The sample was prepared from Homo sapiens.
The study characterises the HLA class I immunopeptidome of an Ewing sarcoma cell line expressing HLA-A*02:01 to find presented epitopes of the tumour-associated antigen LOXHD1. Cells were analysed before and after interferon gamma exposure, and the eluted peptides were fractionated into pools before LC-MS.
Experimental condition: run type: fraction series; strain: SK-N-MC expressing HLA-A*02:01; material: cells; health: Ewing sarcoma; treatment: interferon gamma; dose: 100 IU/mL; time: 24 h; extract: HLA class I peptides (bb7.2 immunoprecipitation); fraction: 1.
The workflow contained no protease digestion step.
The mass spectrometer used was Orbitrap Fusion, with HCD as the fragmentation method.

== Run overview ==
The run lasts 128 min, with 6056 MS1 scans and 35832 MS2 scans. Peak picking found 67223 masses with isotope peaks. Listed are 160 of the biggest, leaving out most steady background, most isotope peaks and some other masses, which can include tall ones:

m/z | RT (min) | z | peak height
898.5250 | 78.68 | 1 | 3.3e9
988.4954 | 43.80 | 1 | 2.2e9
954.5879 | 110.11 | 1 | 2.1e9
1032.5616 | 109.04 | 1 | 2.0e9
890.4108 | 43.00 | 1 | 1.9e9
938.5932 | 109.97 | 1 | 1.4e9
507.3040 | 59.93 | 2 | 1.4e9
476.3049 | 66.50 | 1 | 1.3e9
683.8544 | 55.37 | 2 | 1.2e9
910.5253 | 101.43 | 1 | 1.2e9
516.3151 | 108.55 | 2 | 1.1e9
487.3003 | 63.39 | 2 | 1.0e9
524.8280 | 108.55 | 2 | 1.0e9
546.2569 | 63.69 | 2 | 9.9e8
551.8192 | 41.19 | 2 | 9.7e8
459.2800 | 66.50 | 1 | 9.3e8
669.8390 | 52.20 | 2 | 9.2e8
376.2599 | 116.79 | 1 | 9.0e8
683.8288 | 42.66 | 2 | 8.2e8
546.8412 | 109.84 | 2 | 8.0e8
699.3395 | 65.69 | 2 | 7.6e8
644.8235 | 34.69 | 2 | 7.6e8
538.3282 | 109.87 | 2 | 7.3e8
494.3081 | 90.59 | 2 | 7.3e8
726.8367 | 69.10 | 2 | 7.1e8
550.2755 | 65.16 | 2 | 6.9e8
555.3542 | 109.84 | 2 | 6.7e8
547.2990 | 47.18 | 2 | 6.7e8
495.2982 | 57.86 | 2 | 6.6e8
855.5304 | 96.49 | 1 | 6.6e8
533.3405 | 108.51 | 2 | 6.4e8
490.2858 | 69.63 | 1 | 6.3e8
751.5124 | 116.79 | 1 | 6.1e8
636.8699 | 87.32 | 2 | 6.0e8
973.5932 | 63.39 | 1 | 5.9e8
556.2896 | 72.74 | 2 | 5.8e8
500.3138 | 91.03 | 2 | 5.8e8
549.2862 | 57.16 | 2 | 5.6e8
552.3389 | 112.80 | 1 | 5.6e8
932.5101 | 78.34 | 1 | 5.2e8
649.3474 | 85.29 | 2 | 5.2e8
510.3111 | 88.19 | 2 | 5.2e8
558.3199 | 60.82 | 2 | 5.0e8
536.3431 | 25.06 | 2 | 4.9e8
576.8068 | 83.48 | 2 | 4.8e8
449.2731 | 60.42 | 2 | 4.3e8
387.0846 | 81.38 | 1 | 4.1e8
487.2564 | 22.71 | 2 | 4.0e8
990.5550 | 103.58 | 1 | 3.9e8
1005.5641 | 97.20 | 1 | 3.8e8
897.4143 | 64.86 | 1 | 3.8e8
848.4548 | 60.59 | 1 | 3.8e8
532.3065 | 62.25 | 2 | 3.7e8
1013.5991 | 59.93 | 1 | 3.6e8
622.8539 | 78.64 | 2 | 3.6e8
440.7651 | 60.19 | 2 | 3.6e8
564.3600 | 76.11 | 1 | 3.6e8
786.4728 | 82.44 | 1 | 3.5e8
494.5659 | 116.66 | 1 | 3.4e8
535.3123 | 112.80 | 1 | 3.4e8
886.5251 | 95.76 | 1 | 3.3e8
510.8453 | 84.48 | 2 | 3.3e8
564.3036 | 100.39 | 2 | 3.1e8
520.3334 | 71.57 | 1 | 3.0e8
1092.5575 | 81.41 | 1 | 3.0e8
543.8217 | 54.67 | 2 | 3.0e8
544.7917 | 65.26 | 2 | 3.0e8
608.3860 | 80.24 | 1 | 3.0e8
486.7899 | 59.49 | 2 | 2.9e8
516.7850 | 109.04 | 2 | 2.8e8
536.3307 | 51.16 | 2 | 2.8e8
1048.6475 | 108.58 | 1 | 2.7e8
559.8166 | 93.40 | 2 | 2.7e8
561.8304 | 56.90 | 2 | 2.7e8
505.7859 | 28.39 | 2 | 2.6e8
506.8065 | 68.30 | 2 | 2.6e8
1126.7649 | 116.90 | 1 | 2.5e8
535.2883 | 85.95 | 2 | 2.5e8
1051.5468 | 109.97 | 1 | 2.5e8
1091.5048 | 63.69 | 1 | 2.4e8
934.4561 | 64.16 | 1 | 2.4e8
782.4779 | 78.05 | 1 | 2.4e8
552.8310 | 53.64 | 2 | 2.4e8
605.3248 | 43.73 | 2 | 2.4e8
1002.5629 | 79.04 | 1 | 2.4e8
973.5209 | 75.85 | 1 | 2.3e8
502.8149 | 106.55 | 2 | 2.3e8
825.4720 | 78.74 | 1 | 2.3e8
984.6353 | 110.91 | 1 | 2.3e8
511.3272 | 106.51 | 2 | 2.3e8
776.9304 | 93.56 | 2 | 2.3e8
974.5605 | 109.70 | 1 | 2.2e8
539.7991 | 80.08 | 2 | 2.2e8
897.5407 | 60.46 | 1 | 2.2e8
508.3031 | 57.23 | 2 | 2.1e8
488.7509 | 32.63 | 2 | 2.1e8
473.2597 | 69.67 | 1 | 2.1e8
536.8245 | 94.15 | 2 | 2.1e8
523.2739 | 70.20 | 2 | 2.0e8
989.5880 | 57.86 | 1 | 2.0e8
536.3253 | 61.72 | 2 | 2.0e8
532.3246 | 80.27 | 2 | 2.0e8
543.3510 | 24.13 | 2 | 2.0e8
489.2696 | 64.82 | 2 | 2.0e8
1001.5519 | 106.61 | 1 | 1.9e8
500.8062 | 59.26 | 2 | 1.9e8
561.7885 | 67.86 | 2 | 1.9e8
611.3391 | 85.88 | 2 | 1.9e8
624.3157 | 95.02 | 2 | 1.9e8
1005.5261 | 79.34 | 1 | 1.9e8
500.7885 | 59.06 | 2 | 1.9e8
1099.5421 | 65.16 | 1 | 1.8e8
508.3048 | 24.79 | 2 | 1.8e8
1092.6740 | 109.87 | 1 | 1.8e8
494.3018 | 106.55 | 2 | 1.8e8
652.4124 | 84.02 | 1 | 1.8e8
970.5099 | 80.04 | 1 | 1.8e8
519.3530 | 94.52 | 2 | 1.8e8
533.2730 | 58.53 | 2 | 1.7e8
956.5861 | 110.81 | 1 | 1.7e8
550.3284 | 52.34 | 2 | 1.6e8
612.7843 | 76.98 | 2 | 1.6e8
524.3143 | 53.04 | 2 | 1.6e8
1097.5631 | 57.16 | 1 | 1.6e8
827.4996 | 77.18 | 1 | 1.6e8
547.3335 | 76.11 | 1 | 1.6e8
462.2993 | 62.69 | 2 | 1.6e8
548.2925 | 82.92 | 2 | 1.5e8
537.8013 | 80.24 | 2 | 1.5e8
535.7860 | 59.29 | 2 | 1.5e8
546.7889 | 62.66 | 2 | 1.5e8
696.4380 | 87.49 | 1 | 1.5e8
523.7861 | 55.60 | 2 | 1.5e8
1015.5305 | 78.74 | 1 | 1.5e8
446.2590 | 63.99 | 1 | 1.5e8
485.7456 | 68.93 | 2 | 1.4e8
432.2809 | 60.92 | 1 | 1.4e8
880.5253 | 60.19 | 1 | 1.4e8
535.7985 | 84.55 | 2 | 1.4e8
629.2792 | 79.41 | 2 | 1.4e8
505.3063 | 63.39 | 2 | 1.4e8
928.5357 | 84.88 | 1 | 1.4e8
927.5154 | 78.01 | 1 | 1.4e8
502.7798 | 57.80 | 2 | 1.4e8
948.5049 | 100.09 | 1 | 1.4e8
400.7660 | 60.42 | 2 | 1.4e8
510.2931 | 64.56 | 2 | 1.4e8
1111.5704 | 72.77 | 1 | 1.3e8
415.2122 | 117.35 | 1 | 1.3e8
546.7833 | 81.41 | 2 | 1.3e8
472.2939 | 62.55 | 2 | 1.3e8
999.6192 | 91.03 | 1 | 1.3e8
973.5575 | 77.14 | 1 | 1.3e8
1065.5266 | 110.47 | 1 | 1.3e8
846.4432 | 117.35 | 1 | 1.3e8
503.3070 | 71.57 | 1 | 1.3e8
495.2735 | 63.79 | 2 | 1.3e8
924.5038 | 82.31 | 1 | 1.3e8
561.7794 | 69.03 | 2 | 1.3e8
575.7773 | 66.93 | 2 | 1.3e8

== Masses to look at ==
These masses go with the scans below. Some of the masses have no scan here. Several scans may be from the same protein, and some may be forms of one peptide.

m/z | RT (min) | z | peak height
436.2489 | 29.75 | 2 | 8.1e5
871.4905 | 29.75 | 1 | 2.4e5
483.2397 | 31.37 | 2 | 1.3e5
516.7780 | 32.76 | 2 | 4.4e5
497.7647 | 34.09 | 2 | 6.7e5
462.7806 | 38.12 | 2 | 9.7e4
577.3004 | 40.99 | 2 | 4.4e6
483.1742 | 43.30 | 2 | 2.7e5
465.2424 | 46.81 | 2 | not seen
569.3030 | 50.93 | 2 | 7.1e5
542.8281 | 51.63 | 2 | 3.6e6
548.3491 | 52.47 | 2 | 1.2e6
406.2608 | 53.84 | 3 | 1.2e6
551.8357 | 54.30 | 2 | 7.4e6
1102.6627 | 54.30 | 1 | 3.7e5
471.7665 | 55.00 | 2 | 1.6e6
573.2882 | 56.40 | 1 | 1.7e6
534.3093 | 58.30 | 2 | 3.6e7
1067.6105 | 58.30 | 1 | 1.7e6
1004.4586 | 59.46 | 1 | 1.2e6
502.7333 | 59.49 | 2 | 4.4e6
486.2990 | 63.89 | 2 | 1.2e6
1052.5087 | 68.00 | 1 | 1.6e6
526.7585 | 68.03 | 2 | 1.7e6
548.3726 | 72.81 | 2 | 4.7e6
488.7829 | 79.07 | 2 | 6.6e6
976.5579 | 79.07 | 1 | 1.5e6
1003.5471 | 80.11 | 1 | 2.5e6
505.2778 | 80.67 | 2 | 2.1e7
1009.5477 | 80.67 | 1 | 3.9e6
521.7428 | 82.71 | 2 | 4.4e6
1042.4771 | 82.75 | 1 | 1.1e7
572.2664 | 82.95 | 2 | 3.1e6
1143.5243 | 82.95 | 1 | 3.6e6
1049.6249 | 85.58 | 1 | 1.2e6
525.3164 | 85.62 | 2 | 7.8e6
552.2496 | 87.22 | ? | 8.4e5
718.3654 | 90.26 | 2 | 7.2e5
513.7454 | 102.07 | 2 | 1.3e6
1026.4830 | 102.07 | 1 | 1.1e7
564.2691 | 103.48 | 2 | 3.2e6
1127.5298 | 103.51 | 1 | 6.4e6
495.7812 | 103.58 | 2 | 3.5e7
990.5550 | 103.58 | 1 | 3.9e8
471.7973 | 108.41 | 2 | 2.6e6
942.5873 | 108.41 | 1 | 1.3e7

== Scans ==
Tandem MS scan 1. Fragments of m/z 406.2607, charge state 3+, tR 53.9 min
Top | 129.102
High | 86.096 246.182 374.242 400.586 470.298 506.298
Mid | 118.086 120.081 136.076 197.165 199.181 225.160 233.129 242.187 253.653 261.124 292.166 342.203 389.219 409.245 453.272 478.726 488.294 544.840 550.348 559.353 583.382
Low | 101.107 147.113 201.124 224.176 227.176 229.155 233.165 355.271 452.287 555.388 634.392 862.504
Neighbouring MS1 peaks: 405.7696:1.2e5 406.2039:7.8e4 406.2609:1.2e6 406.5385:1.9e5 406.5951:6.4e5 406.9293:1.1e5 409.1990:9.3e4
Ion assignments:
* 118.09 = y1
* 246.18 = y2
* 409.25 = y3
* 506.30 = y4
* 253.65 = y4++
* 634.39 = y5
* 374.24 = y6++
* 862.50 = y7
* 488.29 = y8++
* 544.84 = y9++
* 242.19 = b2
* 355.27 = b3
* 470.30 = b4
* 583.38 = b5
* 550.35 = b9++
* 229.16 = y2-NH3
* 224.18 = b2-H2O
* 225.16 = b2-NH3
* 452.29 = b4-H2O
* 453.27 = b4-NH3
* 101.11 = a1
* 555.39 = a5
* 400.59 = prec-NH3+++
* 199.18 = int. LL-CO
* 227.18 = int. LL
* 233.13 = int. PY-CO
* 261.12 = int. PY
* 292.17 = int. YK
* 342.20 = int. LLD
* 389.22 = int. KPY
* 86.10 = imm. L/I
* 136.08 = imm. Y
ID: KLLDLKPYKV [almost certain, 99%]

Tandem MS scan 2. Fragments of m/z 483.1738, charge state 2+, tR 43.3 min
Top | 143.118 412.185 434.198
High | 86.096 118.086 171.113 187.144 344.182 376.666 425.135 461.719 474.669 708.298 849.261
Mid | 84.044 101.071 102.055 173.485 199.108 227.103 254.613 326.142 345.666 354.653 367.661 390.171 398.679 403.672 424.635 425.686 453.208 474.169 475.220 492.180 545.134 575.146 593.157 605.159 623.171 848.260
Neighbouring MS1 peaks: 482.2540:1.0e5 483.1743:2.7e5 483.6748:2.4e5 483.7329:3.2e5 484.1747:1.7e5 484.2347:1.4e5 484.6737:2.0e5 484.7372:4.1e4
Ion assignments: no ion series assigned
ID: unknown

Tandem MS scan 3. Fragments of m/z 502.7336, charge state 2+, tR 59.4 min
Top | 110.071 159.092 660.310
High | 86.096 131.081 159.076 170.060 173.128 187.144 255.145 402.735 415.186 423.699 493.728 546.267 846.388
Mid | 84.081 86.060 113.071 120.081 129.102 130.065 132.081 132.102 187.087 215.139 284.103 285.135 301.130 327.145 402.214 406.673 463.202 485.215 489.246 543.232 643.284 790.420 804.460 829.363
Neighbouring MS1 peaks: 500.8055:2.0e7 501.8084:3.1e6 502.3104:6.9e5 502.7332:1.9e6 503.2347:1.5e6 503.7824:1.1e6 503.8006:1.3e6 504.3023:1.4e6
Ion assignments:
* 255.15 = y2
* 402.21 = y3
* 489.25 = y4
* 546.27 = y5
* 660.31 = y6
* 846.39 = y7
* 423.70 = y7++
* 159.08 = b2
* 643.28 = y6-NH3
* 829.36 = y7-NH3
* 415.19 = y7-NH3++
* 327.15 = b3-H2O
* 131.08 = a2
* 493.73 = prec-H2O++
* 285.14 = int. FH
* 301.13 = int. WN
* 110.07 = imm. H
* 120.08 = imm. F
* 159.09 = imm. W
ID: GTWNGSFHV [almost certain, 99%]

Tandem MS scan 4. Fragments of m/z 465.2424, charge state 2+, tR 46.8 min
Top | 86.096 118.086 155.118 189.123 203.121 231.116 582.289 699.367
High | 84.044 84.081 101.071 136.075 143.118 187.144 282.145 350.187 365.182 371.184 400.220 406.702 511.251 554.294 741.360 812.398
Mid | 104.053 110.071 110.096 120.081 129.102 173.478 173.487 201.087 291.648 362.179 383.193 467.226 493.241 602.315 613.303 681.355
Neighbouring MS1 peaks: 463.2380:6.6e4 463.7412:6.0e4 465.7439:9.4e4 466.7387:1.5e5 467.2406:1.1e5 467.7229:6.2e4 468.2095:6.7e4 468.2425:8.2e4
Ion assignments:
* 118.09 = y1
* 189.12 = y2
* 602.32 = y6
* 699.37 = y7
* 231.12 = b2
* 613.30 = b6
* 741.36 = b7
* 812.40 = b8
* 400.22 = y4-H2O
* 681.36 = y7-H2O
* 203.12 = a2
* 282.15 = int. PPS
* 383.19 = int. PPST
* 511.25 = int. PPSTQ
* 582.29 = int. PPSTQA
* 84.04 = imm. Q-NH3
* 101.07 = imm. Q
* 104.05 = imm. M
ID: VMPPSTQAV [almost certain, 99%]

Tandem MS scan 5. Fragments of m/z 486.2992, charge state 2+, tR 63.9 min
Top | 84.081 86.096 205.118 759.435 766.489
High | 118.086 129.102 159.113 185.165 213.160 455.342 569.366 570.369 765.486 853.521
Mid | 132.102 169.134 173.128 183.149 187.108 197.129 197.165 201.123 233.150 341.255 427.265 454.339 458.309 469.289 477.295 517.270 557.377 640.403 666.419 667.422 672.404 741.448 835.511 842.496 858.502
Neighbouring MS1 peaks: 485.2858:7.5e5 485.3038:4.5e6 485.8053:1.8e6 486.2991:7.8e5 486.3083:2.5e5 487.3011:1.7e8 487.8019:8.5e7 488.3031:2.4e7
Ion assignments:
* 132.10 = y1
* 458.31 = y4
* 557.38 = y5
* 672.40 = y6
* 759.44 = y7
* 858.50 = y8
* 213.16 = b2
* 185.17 = a2
* 477.30 = prec-H2O++
* 86.10 = imm. L/I
ID: IVSDVIRGI [almost certain, 99%]

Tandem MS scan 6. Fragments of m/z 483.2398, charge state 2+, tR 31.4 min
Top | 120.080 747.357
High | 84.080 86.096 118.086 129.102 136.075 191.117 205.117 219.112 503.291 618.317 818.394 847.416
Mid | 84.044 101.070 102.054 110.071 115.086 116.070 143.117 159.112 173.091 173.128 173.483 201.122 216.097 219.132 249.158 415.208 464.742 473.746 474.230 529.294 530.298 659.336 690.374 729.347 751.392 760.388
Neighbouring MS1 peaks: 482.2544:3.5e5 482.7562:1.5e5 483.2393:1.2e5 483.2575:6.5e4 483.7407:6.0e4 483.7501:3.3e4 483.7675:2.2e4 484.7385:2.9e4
Ion assignments:
* 118.09 = y1
* 219.13 = y2
* 503.29 = y5
* 618.32 = y6
* 747.36 = y7
* 818.39 = y8
* 219.11 = b2
* 201.12 = y2-H2O
* 729.35 = y7-H2O
* 191.12 = a2
* 474.23 = prec-H2O++
* 84.04 = imm. E-H2O
* 102.05 = imm. E
* 120.08 = imm. F
ID: FAEDGARTV [almost certain, 99%]

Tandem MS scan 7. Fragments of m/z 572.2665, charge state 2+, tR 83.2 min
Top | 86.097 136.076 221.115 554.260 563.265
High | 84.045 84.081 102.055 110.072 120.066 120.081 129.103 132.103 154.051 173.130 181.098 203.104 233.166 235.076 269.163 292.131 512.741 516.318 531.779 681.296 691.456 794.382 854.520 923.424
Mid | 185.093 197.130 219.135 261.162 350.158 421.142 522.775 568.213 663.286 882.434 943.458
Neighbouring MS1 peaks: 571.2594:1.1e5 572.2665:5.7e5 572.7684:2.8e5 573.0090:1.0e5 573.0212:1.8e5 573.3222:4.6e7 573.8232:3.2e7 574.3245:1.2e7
Ion assignments:
* 120.07 = y1
* 221.12 = y2
* 350.16 = y3
* 235.08 = b2
* 421.14 = b4
* 568.21 = b5
* 681.30 = b6
* 794.38 = b7
* 923.42 = b8
* 102.06 = y1-H2O
* 203.10 = y2-H2O
* 663.29 = b6-H2O
* 563.27 = prec-H2O++
* 233.17 = int. FL-CO
* 261.16 = int. FL
* 84.05 = imm. E-H2O
* 86.10 = imm. L/I
* 120.08 = imm. F
ID: SM(ox)ADFLLETT [almost certain, 99%]

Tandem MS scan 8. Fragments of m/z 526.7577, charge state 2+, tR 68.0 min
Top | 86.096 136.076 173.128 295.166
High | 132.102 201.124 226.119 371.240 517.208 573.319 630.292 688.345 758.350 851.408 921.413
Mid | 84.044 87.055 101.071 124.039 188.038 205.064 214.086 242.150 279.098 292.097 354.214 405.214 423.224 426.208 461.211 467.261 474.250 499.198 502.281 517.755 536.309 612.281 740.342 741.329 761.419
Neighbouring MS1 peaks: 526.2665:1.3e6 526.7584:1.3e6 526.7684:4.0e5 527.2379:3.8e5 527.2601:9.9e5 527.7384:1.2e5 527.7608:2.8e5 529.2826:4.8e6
Ion assignments:
* 132.10 = y1
* 295.17 = y2
* 423.22 = y3
* 536.31 = y4
* 761.42 = y6
* 205.06 = b2
* 292.10 = b3
* 517.21 = b5
* 630.29 = b6
* 758.35 = b7
* 921.41 = b8
* 405.21 = y3-H2O
* 499.20 = b5-H2O
* 612.28 = b6-H2O
* 740.34 = b7-H2O
* 741.33 = b7-NH3
* 517.76 = prec-H2O++
* 226.12 = int. PQ
* 242.15 = int. QL
* 467.26 = int. PQLQ
* 84.04 = imm. Q-NH3
* 86.10 = imm. L/I
* 101.07 = imm. Q
* 136.08 = imm. Y
ID: GM(ox)SPQLQYI [almost certain, 99%]
Probable second peptide in the scan: SLYDAMPRV, charge 2, m/z 526.27; its peaks: b2 201.12, y3 371.24, y4 502.28, y5 573.32, y6 688.35, y7 851.41

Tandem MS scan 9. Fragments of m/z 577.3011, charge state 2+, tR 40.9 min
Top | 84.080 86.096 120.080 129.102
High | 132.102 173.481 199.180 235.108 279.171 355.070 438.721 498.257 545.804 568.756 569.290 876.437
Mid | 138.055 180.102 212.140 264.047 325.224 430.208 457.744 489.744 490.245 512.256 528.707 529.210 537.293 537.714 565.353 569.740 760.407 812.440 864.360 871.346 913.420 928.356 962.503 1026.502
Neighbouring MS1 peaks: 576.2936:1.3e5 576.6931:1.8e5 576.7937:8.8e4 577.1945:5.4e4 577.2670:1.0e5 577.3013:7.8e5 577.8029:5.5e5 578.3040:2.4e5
Ion assignments:
* 132.10 = y1
* 279.17 = y2
* 760.41 = b6
* 325.22 = b3-CH4SO
* 84.08 = imm. K-NH3
* 86.10 = imm. L/I
* 120.08 = imm. F
ID: KLM(ox)KENDFL [more likely than not, 80%]

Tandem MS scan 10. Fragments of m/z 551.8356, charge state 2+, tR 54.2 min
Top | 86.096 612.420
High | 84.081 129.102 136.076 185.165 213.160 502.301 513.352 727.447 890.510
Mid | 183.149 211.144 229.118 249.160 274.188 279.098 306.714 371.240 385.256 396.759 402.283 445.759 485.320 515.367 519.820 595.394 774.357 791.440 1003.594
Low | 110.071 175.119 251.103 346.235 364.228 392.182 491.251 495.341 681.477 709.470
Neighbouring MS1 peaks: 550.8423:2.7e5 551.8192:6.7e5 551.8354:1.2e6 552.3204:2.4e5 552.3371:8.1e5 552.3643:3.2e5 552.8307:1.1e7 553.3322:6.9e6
Ion assignments:
* 274.19 = y2
* 402.28 = y3
* 515.37 = y4
* 612.42 = y5
* 306.71 = y5++
* 727.45 = y6
* 364.23 = y6++
* 890.51 = y7
* 445.76 = y7++
* 1003.59 = y8
* 502.30 = y8++
* 213.16 = b2
* 491.25 = b4
* 385.26 = y3-NH3
* 595.39 = y5-NH3
* 185.17 = a2
* 183.15 = int. PL-CO
* 211.14 = int. PL
* 251.10 = int. YD-CO
* 279.10 = int. YD
* 392.18 = int. LYD
* 495.34 = int. PLKR
* 84.08 = imm. K-NH3
* 86.10 = imm. L/I
* 136.08 = imm. Y
ID: VLYDPLKRV [almost certain, 99%]

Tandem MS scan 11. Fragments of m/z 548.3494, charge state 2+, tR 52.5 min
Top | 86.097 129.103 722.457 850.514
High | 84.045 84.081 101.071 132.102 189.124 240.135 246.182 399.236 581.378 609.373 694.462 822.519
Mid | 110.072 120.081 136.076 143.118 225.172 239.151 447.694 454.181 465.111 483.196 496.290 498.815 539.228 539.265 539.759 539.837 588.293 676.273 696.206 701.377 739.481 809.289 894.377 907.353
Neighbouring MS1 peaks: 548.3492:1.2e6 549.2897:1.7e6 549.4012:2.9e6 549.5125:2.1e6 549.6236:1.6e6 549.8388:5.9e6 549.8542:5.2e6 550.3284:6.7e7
Ion assignments:
* 246.18 = y2
* 399.24 = b3
* 496.29 = b4
* 609.37 = b5
* 722.46 = b6
* 850.51 = b7
* 240.14 = b4-NH3++
* 581.38 = a5
* 694.46 = a6
* 822.52 = a7
* 539.84 = prec-NH3++
* 84.05 = imm. E-H2O
* 84.08 = imm. K-NH3
* 86.10 = imm. L/I
* 101.07 = imm. Q
ID: RLEPLLQKV [highly likely, 90%]

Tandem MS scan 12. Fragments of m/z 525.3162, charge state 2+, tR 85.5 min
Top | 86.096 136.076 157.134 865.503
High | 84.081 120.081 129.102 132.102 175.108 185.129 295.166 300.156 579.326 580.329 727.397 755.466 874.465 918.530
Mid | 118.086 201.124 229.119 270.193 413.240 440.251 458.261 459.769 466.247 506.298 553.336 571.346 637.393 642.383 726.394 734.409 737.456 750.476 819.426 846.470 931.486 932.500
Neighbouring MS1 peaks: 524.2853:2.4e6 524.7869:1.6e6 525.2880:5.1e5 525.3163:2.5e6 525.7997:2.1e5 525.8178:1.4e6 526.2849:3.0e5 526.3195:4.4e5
Ion assignments:
* 132.10 = y1
* 295.17 = y2
* 637.39 = y5
* 750.48 = y6
* 865.50 = y7
* 185.13 = b2
* 300.16 = b3
* 413.24 = b4
* 642.38 = b6
* 755.47 = b7
* 918.53 = b8
* 459.77 = b8++
* 737.46 = b7-H2O
* 157.13 = a2
* 201.12 = int. LD-CO
* 229.12 = int. LD
* 458.26 = int. DLKT
* 506.30 = int. KTLY
* 84.08 = imm. K-NH3
* 86.10 = imm. L/I
* 136.08 = imm. Y
ID: ALDLKTLYL [almost certain, 99%]

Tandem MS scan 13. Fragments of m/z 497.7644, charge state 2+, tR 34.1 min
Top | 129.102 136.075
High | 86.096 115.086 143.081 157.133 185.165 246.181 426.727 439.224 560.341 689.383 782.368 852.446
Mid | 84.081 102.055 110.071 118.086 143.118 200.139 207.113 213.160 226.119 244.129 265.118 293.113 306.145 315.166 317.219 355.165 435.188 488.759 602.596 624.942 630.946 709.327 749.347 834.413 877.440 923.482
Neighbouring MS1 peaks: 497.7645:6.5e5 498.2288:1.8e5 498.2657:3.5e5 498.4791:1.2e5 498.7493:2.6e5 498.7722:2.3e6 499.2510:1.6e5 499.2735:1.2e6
Ion assignments:
* 118.09 = y1
* 246.18 = y2
* 317.22 = y3
* 560.34 = y6
* 689.38 = y7
* 852.45 = y8
* 426.73 = y8++
* 923.48 = y9
* 143.08 = b2
* 306.15 = b3
* 435.19 = b4
* 749.35 = b8
* 877.44 = b9
* 439.22 = b9++
* 115.09 = a2
* 488.76 = prec-H2O++
* 200.14 = int. AK
* 226.12 = int. GSV-H2O
* 244.13 = int. GSV
* 265.12 = int. YE-CO
* 293.11 = int. YE
* 315.17 = int. GSVA
* 84.08 = imm. K-NH3
* 102.06 = imm. E
* 136.08 = imm. Y
ID: AAYEGSVAKV [almost certain, 99%]

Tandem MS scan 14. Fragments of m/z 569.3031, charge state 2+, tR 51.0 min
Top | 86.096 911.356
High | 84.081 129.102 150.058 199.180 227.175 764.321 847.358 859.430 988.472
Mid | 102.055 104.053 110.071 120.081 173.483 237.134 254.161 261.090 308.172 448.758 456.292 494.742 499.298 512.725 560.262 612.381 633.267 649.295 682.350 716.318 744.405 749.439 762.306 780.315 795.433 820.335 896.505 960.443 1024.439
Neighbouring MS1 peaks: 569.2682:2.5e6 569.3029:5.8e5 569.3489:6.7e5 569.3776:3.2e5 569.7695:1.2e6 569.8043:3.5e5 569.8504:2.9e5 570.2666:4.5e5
Ion assignments:
* 744.41 = b6
* 859.43 = b7
* 988.47 = b8-H2O
* 494.74 = b8-H2O++
* 84.08 = imm. K-NH3
* 86.10 = imm. L/I
* 102.06 = imm. E
* 104.05 = imm. M
* 120.08 = imm. F
ID: KLMKENDFL [more likely than not, 80%]
Probable second peptide in the scan: LLM(ox)DRVDEM, charge 2, m/z 569.27; its peaks: y1 150.06, b2 227.18, y5 649.30, y6 764.32, y7 911.36, y8 1024.44

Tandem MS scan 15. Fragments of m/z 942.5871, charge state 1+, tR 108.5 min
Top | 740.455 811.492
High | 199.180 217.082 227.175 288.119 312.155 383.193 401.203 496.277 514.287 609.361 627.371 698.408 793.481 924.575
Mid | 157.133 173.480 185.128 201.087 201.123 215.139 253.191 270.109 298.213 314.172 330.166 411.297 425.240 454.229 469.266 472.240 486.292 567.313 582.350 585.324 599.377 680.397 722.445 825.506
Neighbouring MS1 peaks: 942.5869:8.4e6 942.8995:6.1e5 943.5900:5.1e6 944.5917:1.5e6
Ion assignments:
* 185.13 = b2
* 314.17 = b3
* 401.20 = b4
* 514.29 = b5
* 627.37 = b6
* 740.46 = b7
* 811.49 = b8
* 298.21 = y3-H2O
* 411.30 = y4-H2O
* 383.19 = b4-H2O
* 496.28 = b5-H2O
* 609.36 = b6-H2O
* 722.45 = b7-H2O
* 793.48 = b8-H2O
* 157.13 = a2
* 486.29 = a5
* 599.38 = a6
* 924.58 = prec-H2O
* 199.18 = int. LL-CO
* 201.09 = int. AE
* 201.12 = int. SL
* 217.08 = int. ES
* 227.18 = int. LL
* 270.11 = int. AES-H2O
* 288.12 = int. AES
* 312.16 = int. ESL-H2O
* 330.17 = int. ESL
ID: LAESLLLAI [highly likely, 90%]

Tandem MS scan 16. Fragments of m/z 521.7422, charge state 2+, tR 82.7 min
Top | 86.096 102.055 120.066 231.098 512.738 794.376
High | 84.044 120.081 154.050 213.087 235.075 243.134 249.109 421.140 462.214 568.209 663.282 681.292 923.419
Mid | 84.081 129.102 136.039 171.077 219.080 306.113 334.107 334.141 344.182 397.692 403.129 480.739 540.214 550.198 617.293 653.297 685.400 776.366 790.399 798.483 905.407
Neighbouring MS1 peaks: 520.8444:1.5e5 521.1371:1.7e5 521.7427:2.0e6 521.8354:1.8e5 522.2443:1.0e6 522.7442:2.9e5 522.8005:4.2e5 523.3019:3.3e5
Against scan 7, this peptide measures about 101.05 Da lighter. Shared peaks include that scan's b2, b4, b5, b6, b7, b8 and y1. Moved by the same mass: that scan's y3 to 249.11 (y2 here).
Ion assignments:
* 120.07 = y1
* 249.11 = y2
* 235.08 = b2
* 306.11 = b3
* 421.14 = b4
* 568.21 = b5
* 681.29 = b6
* 794.38 = b7
* 923.42 = b8
* 102.06 = y1-H2O
* 231.10 = y2-H2O
* 344.18 = y3-H2O
* 790.40 = y7-H2O
* 171.08 = b2-CH4SO
* 403.13 = b4-H2O
* 550.20 = b5-H2O
* 617.29 = b6-CH4SO
* 663.28 = b6-H2O
* 776.37 = b7-H2O
* 905.41 = b8-H2O
* 540.21 = a5
* 653.30 = a6
* 512.74 = prec-H2O++
* 219.08 = int. M(ox)A
* 243.13 = int. LE
* 334.11 = int. M(ox)AD
* 334.14 = int. ADF
* 84.04 = imm. E-H2O
* 86.10 = imm. L/I
* 120.08 = imm. F
ID: SM(ox)ADFLLET [almost certain, 99%]

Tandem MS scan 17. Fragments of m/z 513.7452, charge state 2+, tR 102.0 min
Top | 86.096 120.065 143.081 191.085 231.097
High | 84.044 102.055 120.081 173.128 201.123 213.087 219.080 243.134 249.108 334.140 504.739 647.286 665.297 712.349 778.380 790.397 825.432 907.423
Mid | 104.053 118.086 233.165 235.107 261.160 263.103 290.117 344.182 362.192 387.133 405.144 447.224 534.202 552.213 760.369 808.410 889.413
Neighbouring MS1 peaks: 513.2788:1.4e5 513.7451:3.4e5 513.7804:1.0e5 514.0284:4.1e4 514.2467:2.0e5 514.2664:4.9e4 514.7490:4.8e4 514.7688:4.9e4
Against scan 16, the neutral mass is about 15.99 Da lighter. Shared peaks include that scan's y1 and y2. Shifted by that mass: that scan's b2 to 219.08, b3 to 290.12, b4 to 405.14, b5 to 552.21, b6 to 665.30.
Ion assignments:
* 120.07 = y1
* 249.11 = y2
* 362.19 = y3
* 808.41 = y7
* 219.08 = b2
* 290.12 = b3
* 405.14 = b4
* 552.21 = b5
* 665.30 = b6
* 778.38 = b7
* 907.42 = b8
* 102.06 = y1-H2O
* 231.10 = y2-H2O
* 344.18 = y3-H2O
* 790.40 = y7-H2O
* 387.13 = b4-H2O
* 534.20 = b5-H2O
* 647.29 = b6-H2O
* 760.37 = b7-H2O
* 889.41 = b8-H2O
* 191.09 = a2
* 504.74 = prec-H2O++
* 233.17 = int. FL-CO
* 235.11 = int. DF-CO
* 243.13 = int. LE
* 261.16 = int. FL
* 263.10 = int. DF
* 334.14 = int. ADF
* 447.22 = int. ADFL
* 84.04 = imm. E-H2O
* 86.10 = imm. L/I
* 104.05 = imm. M
* 120.08 = imm. F
ID: SMADFLLET [almost certain, 99%]

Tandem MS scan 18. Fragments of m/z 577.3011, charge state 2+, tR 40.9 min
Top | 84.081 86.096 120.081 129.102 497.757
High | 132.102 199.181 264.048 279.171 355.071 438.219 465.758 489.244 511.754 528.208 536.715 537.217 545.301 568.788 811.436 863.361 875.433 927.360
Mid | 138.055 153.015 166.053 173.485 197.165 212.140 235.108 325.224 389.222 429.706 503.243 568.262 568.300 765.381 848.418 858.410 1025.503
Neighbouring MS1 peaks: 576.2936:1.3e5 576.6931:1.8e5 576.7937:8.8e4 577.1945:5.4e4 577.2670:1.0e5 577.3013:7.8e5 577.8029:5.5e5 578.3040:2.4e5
Ion assignments:
* 132.10 = y1
* 279.17 = y2
* 765.38 = y6
* 1025.50 = y8
* 389.22 = b3
* 875.43 = b7
* 438.22 = b7++
* 511.75 = b8++
* 848.42 = y7-CH4SO
* 325.22 = b3-CH4SO
* 811.44 = b7-CH4SO
* 858.41 = b7-NH3
* 429.71 = b7-NH3++
* 503.24 = b8-NH3++
* 545.30 = prec-CH4SO++
* 568.30 = prec-H2O++
* 568.79 = prec-NH3++
* 84.08 = imm. K-NH3
* 86.10 = imm. L/I
* 120.08 = imm. F
ID: KLM(ox)KENDFL [almost certain, 99%]

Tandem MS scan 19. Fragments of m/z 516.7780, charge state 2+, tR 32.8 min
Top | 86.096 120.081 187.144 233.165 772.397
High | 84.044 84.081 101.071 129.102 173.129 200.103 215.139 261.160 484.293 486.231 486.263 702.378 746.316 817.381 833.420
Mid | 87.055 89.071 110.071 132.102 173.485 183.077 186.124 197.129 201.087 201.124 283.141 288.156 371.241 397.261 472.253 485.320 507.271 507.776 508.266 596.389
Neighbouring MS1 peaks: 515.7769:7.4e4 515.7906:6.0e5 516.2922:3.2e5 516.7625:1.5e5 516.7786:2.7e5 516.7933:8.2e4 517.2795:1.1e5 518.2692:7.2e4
Ion assignments:
* 486.23 = y5
* 772.40 = y8
* 261.16 = b2
* 472.25 = b9++
* 233.17 = a2
* 507.78 = prec-H2O++
* 508.27 = prec-NH3++
* 186.12 = int. GK
* 283.14 = int. PGQ
* 84.04 = imm. Q-NH3
* 84.08 = imm. K-NH3
* 86.10 = imm. L/I
* 87.06 = imm. N
* 101.07 = imm. Q
* 120.08 = imm. F
ID: FLGKTPGQNA [highly likely, 90%]

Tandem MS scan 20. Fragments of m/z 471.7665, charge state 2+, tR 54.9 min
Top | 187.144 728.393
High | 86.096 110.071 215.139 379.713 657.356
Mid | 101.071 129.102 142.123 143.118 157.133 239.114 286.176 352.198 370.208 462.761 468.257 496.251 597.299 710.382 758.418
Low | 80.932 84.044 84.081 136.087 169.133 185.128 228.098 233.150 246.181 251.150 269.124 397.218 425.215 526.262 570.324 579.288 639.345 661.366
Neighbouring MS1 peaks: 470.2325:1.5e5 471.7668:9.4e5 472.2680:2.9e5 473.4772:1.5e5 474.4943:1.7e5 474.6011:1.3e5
Ion assignments:
* 233.15 = y2
* 370.21 = y3
* 570.32 = y5
* 657.36 = y6
* 728.39 = y7
* 215.14 = b2
* 286.18 = b3
* 710.38 = b7
* 352.20 = y3-H2O
* 639.35 = y6-H2O
* 397.22 = b8-H2O++
* 187.14 = a2
* 462.76 = prec-H2O++
* 157.13 = int. LA-CO
* 185.13 = int. LA
* 239.11 = int. HT
* 251.15 = int. LH
* 425.22 = int. SSLH
* 86.10 = imm. L/I
* 110.07 = imm. H
ID: TLASSLHTL [almost certain, 99%]

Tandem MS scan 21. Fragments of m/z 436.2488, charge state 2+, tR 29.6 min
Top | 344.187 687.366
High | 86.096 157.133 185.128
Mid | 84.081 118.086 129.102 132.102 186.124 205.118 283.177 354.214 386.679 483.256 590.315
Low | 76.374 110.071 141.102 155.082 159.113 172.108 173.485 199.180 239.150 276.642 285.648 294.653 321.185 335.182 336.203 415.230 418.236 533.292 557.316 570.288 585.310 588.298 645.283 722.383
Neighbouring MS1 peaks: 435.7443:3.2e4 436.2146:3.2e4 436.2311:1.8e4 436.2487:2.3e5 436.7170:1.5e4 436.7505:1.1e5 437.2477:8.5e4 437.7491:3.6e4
Ion assignments:
* 118.09 = y1
* 205.12 = y2
* 533.29 = y5
* 590.32 = y6
* 687.37 = y7
* 344.19 = y7++
* 185.13 = b2
* 335.18 = y7-H2O++
* 157.13 = a2
* 155.08 = int. PG
* 186.12 = int. GK
* 283.18 = int. PGK
* 354.21 = int. PGKA
* 483.26 = int. PGKAE
* 570.29 = int. PGKAES
* 84.08 = imm. K-NH3
* 86.10 = imm. L/I
ID: ALPGKAESV [highly likely, 90%]

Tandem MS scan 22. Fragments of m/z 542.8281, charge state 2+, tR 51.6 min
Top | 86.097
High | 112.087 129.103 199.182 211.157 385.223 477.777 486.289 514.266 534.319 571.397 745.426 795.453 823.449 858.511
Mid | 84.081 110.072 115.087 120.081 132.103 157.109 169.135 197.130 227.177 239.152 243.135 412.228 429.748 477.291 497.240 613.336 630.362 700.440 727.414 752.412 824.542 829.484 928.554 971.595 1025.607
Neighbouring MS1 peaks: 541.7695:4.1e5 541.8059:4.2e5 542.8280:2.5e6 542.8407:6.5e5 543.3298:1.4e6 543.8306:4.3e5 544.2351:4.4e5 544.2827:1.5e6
Ion assignments:
* 132.10 = y1
* 571.40 = y5
* 700.44 = y6
* 829.48 = y7
* 928.55 = y8
* 385.22 = b3
* 514.27 = b4
* 613.34 = b5
* 227.18 = y2-H2O
* 239.15 = b2-NH3
* 497.24 = b4-NH3
* 752.41 = b6-NH3
* 823.45 = b7-NH3
* 412.23 = b7-NH3++
* 534.32 = prec-NH3++
* 86.10 = imm. L/I
* 112.09 = imm. R-NH3
ID: RVEEVRALL [almost certain, 99%]

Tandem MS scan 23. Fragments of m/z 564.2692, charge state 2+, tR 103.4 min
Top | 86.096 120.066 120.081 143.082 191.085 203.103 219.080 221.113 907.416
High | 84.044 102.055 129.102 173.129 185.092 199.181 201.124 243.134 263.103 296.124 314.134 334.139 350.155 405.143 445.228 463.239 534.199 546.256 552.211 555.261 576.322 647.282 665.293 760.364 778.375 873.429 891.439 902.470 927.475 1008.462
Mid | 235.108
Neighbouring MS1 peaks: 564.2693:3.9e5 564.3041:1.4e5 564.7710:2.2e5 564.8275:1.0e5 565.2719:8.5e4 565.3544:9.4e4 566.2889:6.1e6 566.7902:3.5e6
Against scan 7, the neutral mass is about 15.99 Da lighter. Recurring here: scan 7's y1, y2 and y3. Shifted by that mass: that scan's b2 to 219.08, b4 to 405.14, b5 to 552.21, b6 to 665.29, b7 to 778.38.
Ion assignments:
* 120.07 = y1
* 221.11 = y2
* 350.16 = y3
* 463.24 = y4
* 576.32 = y5
* 219.08 = b2
* 405.14 = b4
* 552.21 = b5
* 665.29 = b6
* 778.38 = b7
* 907.42 = b8
* 1008.46 = b9
* 102.06 = y1-H2O
* 203.10 = y2-H2O
* 445.23 = y4-H2O
* 891.44 = y8-H2O
* 534.20 = b5-H2O
* 647.28 = b6-H2O
* 760.36 = b7-H2O
* 191.09 = a2
* 555.26 = prec-H2O++
* 235.11 = int. DF-CO
* 243.13 = int. LE
* 263.10 = int. DF
* 334.14 = int. ADF
* 84.04 = imm. E-H2O
* 86.10 = imm. L/I
* 120.08 = imm. F
ID: SMADFLLETT [almost certain, 99%]

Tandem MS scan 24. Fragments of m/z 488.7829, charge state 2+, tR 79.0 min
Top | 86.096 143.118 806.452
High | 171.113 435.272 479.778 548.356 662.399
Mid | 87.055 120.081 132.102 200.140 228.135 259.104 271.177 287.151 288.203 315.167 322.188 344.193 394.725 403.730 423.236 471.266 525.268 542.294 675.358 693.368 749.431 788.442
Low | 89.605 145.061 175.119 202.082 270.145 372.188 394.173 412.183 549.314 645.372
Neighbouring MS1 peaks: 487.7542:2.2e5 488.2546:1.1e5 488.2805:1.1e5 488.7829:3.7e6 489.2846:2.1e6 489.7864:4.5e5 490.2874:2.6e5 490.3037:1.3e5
Ion assignments:
* 132.10 = y1
* 288.20 = y2
* 435.27 = y3
* 548.36 = y4
* 662.40 = y5
* 749.43 = y6
* 806.45 = y7
* 403.73 = y7++
* 171.11 = b2
* 228.14 = b3
* 315.17 = b4
* 542.29 = b6
* 423.24 = b8++
* 271.18 = y2-NH3
* 645.37 = y5-NH3
* 788.44 = y7-H2O
* 394.73 = y7-H2O++
* 412.18 = b5-NH3
* 525.27 = b6-NH3
* 143.12 = a2
* 200.14 = a3
* 479.78 = prec-H2O++
* 145.06 = int. GS
* 202.08 = int. SN
* 259.10 = int. GSN
* 372.19 = int. LGSN
* 86.10 = imm. L/I
* 87.06 = imm. N
* 120.08 = imm. F
ID: GLGSNIFRL [almost certain, 99%]

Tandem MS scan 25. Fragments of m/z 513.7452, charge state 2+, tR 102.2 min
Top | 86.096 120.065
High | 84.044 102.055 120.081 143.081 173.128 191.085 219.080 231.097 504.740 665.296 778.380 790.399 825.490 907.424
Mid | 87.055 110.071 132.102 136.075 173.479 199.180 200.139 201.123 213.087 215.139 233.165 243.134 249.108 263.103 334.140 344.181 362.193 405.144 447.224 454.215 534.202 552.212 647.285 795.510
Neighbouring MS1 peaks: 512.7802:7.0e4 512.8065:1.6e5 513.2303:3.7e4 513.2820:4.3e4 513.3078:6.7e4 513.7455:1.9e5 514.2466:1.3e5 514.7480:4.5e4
Same precursor as scan 17 and at about the same time. Recurring here: that scan's b4, b5, b6, b7, b8, y1, y2 and y3.
Ion assignments:
* 120.07 = y1
* 249.11 = y2
* 362.19 = y3
* 219.08 = b2
* 405.14 = b4
* 552.21 = b5
* 665.30 = b6
* 778.38 = b7
* 907.42 = b8
* 102.06 = y1-H2O
* 231.10 = y2-H2O
* 344.18 = y3-H2O
* 790.40 = y7-H2O
* 534.20 = b5-H2O
* 647.29 = b6-H2O
* 191.09 = a2
* 504.74 = prec-H2O++
* 215.14 = int. LE-CO
* 243.13 = int. LE
* 263.10 = int. DF
* 334.14 = int. ADF
* 447.22 = int. ADFL
* 84.04 = imm. E-H2O
* 86.10 = imm. L/I
* 120.08 = imm. F
ID: SMADFLLET [almost certain, 99%]

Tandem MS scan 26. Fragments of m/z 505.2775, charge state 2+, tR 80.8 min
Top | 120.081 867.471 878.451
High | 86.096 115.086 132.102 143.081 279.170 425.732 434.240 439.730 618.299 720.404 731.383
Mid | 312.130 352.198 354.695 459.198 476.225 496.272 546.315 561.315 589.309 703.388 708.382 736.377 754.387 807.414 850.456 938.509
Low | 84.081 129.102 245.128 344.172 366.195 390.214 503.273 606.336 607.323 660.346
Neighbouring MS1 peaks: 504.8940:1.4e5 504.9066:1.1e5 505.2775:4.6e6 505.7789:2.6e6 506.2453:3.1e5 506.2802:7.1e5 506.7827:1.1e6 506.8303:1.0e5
Ion assignments:
* 132.10 = y1
* 279.17 = y2
* 720.40 = y6
* 867.47 = y7
* 434.24 = y7++
* 938.51 = y8
* 143.08 = b2
* 503.27 = b5
* 618.30 = b6
* 731.38 = b7
* 366.20 = b7++
* 878.45 = b8
* 439.73 = b8++
* 115.09 = a2
* 703.39 = a7
* 850.46 = a8
* 496.27 = prec-H2O++
* 476.23 = int. FGRD
* 86.10 = imm. L/I
* 120.08 = imm. F
ID: AAFGRDLFL [almost certain, 99%]

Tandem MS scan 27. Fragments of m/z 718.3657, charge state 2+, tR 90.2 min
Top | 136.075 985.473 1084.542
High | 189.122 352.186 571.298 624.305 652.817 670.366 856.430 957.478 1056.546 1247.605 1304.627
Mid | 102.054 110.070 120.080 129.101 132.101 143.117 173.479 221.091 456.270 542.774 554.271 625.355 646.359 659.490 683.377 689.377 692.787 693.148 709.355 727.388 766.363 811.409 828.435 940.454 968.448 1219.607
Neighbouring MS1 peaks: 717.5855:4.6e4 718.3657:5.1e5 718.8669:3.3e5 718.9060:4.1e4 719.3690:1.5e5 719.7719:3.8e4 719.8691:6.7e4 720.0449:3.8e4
Ion assignments:
* 132.10 = y1
* 189.12 = y2
* 352.19 = y3
* 766.36 = y7
* 456.27 = b3
* 571.30 = b4
* 670.37 = b5
* 727.39 = b6
* 856.43 = b7
* 985.47 = b8
* 1084.54 = b9
* 542.77 = b9++
* 1247.61 = b10
* 624.31 = b10++
* 1304.63 = b11
* 652.82 = b11++
* 554.27 = b4-NH3
* 968.45 = b8-NH3
* 828.44 = a7
* 957.48 = a8
* 1056.55 = a9
* 1219.61 = a10
* 709.36 = prec-H2O++
* 221.09 = int. YG
* 102.05 = imm. E
* 136.08 = imm. Y
ID: RLWDVGEEVYGI [almost certain, 99%]

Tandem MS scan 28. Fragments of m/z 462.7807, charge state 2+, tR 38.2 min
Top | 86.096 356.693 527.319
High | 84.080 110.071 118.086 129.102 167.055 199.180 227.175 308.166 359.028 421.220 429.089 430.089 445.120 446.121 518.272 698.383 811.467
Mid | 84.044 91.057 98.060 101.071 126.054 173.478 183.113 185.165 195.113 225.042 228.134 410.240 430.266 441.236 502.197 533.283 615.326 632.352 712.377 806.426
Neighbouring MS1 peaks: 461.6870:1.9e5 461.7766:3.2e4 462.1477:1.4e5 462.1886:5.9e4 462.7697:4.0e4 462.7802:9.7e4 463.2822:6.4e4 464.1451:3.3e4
Ion assignments:
* 118.09 = y1
* 430.27 = y4
* 527.32 = y5
* 698.38 = y7
* 811.47 = y8
* 227.18 = b2
* 199.18 = a2
* 410.24 = int. PPSK
* 84.08 = imm. K-NH3
* 86.10 = imm. L/I
ID: ILGNPPSKV [almost certain, 99%]

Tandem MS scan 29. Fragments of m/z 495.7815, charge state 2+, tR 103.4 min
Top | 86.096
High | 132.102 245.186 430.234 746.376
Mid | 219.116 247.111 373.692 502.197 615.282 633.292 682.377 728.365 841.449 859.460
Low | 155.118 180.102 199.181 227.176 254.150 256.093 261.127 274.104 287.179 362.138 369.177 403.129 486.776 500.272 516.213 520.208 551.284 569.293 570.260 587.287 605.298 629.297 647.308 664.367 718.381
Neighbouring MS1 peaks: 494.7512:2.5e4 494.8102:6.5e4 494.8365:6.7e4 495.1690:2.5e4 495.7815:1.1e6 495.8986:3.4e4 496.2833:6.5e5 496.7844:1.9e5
Ion assignments:
* 132.10 = y1
* 245.19 = y2
* 247.11 = b2
* 362.14 = b3
* 520.21 = b5
* 633.29 = b6
* 746.38 = b7
* 859.46 = b8
* 227.18 = y2-H2O
* 502.20 = b5-H2O
* 569.29 = b6-CH4SO
* 615.28 = b6-H2O
* 682.38 = b7-CH4SO
* 728.37 = b7-H2O
* 841.45 = b8-H2O
* 219.12 = a2
* 605.30 = a6
* 718.38 = a7
* 486.78 = prec-H2O++
* 256.09 = int. DGT-H2O
* 274.10 = int. DGT
* 86.10 = imm. L/I
ID: M(ox)VDGTLLLL [almost certain, 99%]

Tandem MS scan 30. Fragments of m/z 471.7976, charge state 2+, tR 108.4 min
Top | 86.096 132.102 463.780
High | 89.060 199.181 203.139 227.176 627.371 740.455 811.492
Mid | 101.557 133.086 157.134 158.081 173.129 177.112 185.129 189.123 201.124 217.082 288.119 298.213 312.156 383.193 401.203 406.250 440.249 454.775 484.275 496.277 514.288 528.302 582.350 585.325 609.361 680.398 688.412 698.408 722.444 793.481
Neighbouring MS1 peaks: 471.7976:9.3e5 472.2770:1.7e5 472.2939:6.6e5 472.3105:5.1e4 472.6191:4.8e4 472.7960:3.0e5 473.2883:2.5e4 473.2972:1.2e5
The same neutral mass as scan 15, in a different charge state and at about the same time. Recurring here: scan 15's b2, b4, b5, b6, b7 and b8.
Ion assignments:
* 132.10 = y1
* 203.14 = y2
* 185.13 = b2
* 401.20 = b4
* 514.29 = b5
* 627.37 = b6
* 740.46 = b7
* 811.49 = b8
* 298.21 = y3-H2O
* 383.19 = b4-H2O
* 496.28 = b5-H2O
* 609.36 = b6-H2O
* 722.44 = b7-H2O
* 793.48 = b8-H2O
* 157.13 = a2
* 173.13 = int. SL-CO
* 199.18 = int. LL-CO
* 201.12 = int. SL
* 217.08 = int. ES
* 227.18 = int. LL
* 288.12 = int. AES
* 86.10 = imm. L/I
ID: LAESLLLAI [about even, 60%]; alternatively LIEATVIAL [less likely, 25%]; alternatively LLLSEALAL [less likely, 5%]
More than one sequence is compatible with the scan.

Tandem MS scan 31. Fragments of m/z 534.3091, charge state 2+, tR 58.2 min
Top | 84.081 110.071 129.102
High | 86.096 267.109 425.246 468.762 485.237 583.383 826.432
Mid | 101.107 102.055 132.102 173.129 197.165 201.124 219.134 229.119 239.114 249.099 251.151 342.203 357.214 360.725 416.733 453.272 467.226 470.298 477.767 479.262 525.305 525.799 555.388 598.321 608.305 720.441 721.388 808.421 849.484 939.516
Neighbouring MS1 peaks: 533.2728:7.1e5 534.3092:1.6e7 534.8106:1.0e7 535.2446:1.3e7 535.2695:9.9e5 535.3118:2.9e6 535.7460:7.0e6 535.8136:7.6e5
Ion assignments:
* 132.10 = y1
* 219.13 = y2
* 485.24 = y4
* 598.32 = y5
* 826.43 = y7
* 939.52 = y8
* 357.21 = b3
* 470.30 = b4
* 583.38 = b5
* 720.44 = b6
* 360.73 = b6++
* 849.48 = b7
* 425.25 = b7++
* 468.76 = b8++
* 201.12 = y2-H2O
* 467.23 = y4-H2O
* 808.42 = y7-H2O
* 453.27 = b4-NH3
* 416.73 = b7-NH3++
* 101.11 = a1
* 555.39 = a5
* 525.31 = prec-H2O++
* 525.80 = prec-NH3++
* 229.12 = int. LD
* 239.11 = int. HE-CO
* 249.10 = int. HE-H2O
* 251.15 = int. IH
* 267.11 = int. HE
* 342.20 = int. LDL
* 479.26 = int. DLIH
* 84.08 = imm. K-NH3
* 86.10 = imm. L/I
* 102.06 = imm. E
* 110.07 = imm. H
ID: KLDLIHESI [almost certain, 99%]

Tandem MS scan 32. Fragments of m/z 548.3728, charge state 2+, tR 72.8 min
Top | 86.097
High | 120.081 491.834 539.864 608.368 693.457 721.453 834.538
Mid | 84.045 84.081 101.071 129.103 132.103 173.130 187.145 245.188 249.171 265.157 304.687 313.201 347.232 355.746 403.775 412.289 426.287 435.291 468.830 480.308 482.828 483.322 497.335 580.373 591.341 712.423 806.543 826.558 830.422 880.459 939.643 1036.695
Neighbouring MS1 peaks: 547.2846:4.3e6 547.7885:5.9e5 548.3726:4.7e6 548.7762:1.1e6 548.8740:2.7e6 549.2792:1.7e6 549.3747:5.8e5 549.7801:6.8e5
Ion assignments:
* 132.10 = y1
* 245.19 = y2
* 826.56 = y7
* 939.64 = y8
* 497.34 = b4
* 249.17 = b4++
* 313.20 = b5++
* 426.29 = b7++
* 482.83 = b8++
* 480.31 = b4-NH3
* 608.37 = b5-NH3
* 304.69 = b5-NH3++
* 721.45 = b6-NH3
* 834.54 = b7-NH3
* 539.86 = prec-NH3++
* 84.05 = imm. Q-NH3
* 86.10 = imm. L/I
* 101.07 = imm. Q
ID: RLARQLLLL [almost certain, 98%]

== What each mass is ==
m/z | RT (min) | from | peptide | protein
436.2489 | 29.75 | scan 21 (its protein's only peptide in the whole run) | ALPGKAESV | PER2 (rests on one peptide)
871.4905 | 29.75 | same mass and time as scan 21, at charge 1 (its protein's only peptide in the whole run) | ALPGKAESV | PER2 (rests on one peptide)
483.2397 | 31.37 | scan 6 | FAEDGARTV | FZD1
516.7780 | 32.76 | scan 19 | FLGKTPGQNA | EIF4G2
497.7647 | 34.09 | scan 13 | AAYEGSVAKV | CDAN1
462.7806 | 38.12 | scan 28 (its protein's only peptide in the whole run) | ILGNPPSKV | PNO1 (rests on one peptide)
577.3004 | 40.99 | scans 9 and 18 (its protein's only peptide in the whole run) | KLM(ox)KENDFL | CNTLN (rests on one peptide)
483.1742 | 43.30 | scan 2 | no label | -
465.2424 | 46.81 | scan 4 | VMPPSTQAV | CDAN1
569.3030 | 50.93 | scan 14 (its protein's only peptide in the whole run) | KLMKENDFL (uncertain) | CNTLN, if the peptide is right (rests on one peptide)
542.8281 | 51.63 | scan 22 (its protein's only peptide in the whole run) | RVEEVRALL | CDKN2A (rests on one peptide)
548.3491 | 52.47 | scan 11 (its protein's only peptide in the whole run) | RLEPLLQKV | PNMA1 (rests on one peptide)
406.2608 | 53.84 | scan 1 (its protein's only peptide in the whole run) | KLLDLKPYKV | RNGTT (rests on one peptide)
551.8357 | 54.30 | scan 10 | VLYDPLKRV | ELP2
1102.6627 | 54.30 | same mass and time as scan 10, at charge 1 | VLYDPLKRV | ELP2
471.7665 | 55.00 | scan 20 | TLASSLHTL | LRRC41
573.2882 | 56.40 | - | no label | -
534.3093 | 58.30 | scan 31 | KLDLIHESI | EIF4G2
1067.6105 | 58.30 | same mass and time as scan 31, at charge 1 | KLDLIHESI | EIF4G2
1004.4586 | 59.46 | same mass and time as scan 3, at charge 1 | GTWNGSFHV | PAPPA
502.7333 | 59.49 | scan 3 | GTWNGSFHV | PAPPA
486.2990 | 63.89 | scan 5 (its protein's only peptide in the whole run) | IVSDVIRGI | COCH (rests on one peptide)
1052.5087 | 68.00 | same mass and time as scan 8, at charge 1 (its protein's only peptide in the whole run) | GM(ox)SPQLQYI | TBX18 (rests on one peptide)
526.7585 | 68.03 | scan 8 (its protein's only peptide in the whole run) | GM(ox)SPQLQYI | TBX18 (rests on one peptide)
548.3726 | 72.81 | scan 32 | RLARQLLLL | FZD1
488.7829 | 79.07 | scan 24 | GLGSNIFRL | LRRC41
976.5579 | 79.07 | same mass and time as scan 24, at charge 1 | GLGSNIFRL | LRRC41
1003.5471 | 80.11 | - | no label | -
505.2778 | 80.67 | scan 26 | AAFGRDLFL | ELP2
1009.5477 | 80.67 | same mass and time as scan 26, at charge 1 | AAFGRDLFL | ELP2
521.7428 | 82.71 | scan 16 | SM(ox)ADFLLET | HAUS6
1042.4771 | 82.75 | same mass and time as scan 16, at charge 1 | SM(ox)ADFLLET | HAUS6
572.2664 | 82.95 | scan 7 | SM(ox)ADFLLETT | HAUS6
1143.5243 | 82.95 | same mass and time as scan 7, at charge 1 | SM(ox)ADFLLETT | HAUS6
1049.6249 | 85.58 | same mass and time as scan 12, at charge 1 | ALDLKTLYL | TBC1D2B
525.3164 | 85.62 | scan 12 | ALDLKTLYL | TBC1D2B
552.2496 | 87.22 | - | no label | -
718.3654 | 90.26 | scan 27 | RLWDVGEEVYGI | PAPPA
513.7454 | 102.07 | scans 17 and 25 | SMADFLLET | HAUS6
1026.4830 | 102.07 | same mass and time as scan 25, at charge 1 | SMADFLLET | HAUS6
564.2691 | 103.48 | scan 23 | SMADFLLETT | HAUS6
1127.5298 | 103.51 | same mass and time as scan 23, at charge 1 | SMADFLLETT | HAUS6
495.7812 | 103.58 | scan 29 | M(ox)VDGTLLLL | HLA-E
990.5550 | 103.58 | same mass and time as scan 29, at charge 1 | M(ox)VDGTLLLL | HLA-E
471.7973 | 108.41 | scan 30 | LAESLLLAI (uncertain) | -
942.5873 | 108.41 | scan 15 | LAESLLLAI | -

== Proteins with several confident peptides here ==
- Scans 3 and 27: 2 peptides of Pappalysin-1 (PAPPA, Q13219). These scans cover residues 842-853 and 1462-1470 of its 1627 residues.
- Scans 4 and 13: 2 peptides of Codanin-1 (CDAN1, Q8IWY9). These scans cover residues 411-420 and 423-431 of its 1227 residues.
- Scans 6 and 32: 2 peptides of Frizzled-1 (FZD1, Q9UP38). These scans cover residues 50-58 and 385-393 of its 647 residues.
- Scans 7, 16, 17, 23 and 25: 2 peptides of HAUS augmin-like complex subunit 6 (HAUS6, Q7Z4H7). These scans cover residues 635-644 of its 955 residues.
- Scans 10 and 26: 2 peptides of Elongator complex protein 2 (ELP2, Q6IA86). These scans cover residues 41-49 and 216-224 of its 826 residues.
- Scans 19 and 31: 2 peptides of Eukaryotic translation initiation factor 4 gamma 2 (EIF4G2, P78344). These scans cover residues 38-47 and 219-227 of its 907 residues.
- Scans 20 and 24: 2 peptides of Leucine-rich repeat-containing protein 41 (LRRC41, Q15345). These scans cover residues 190-198 and 499-507 of its 812 residues.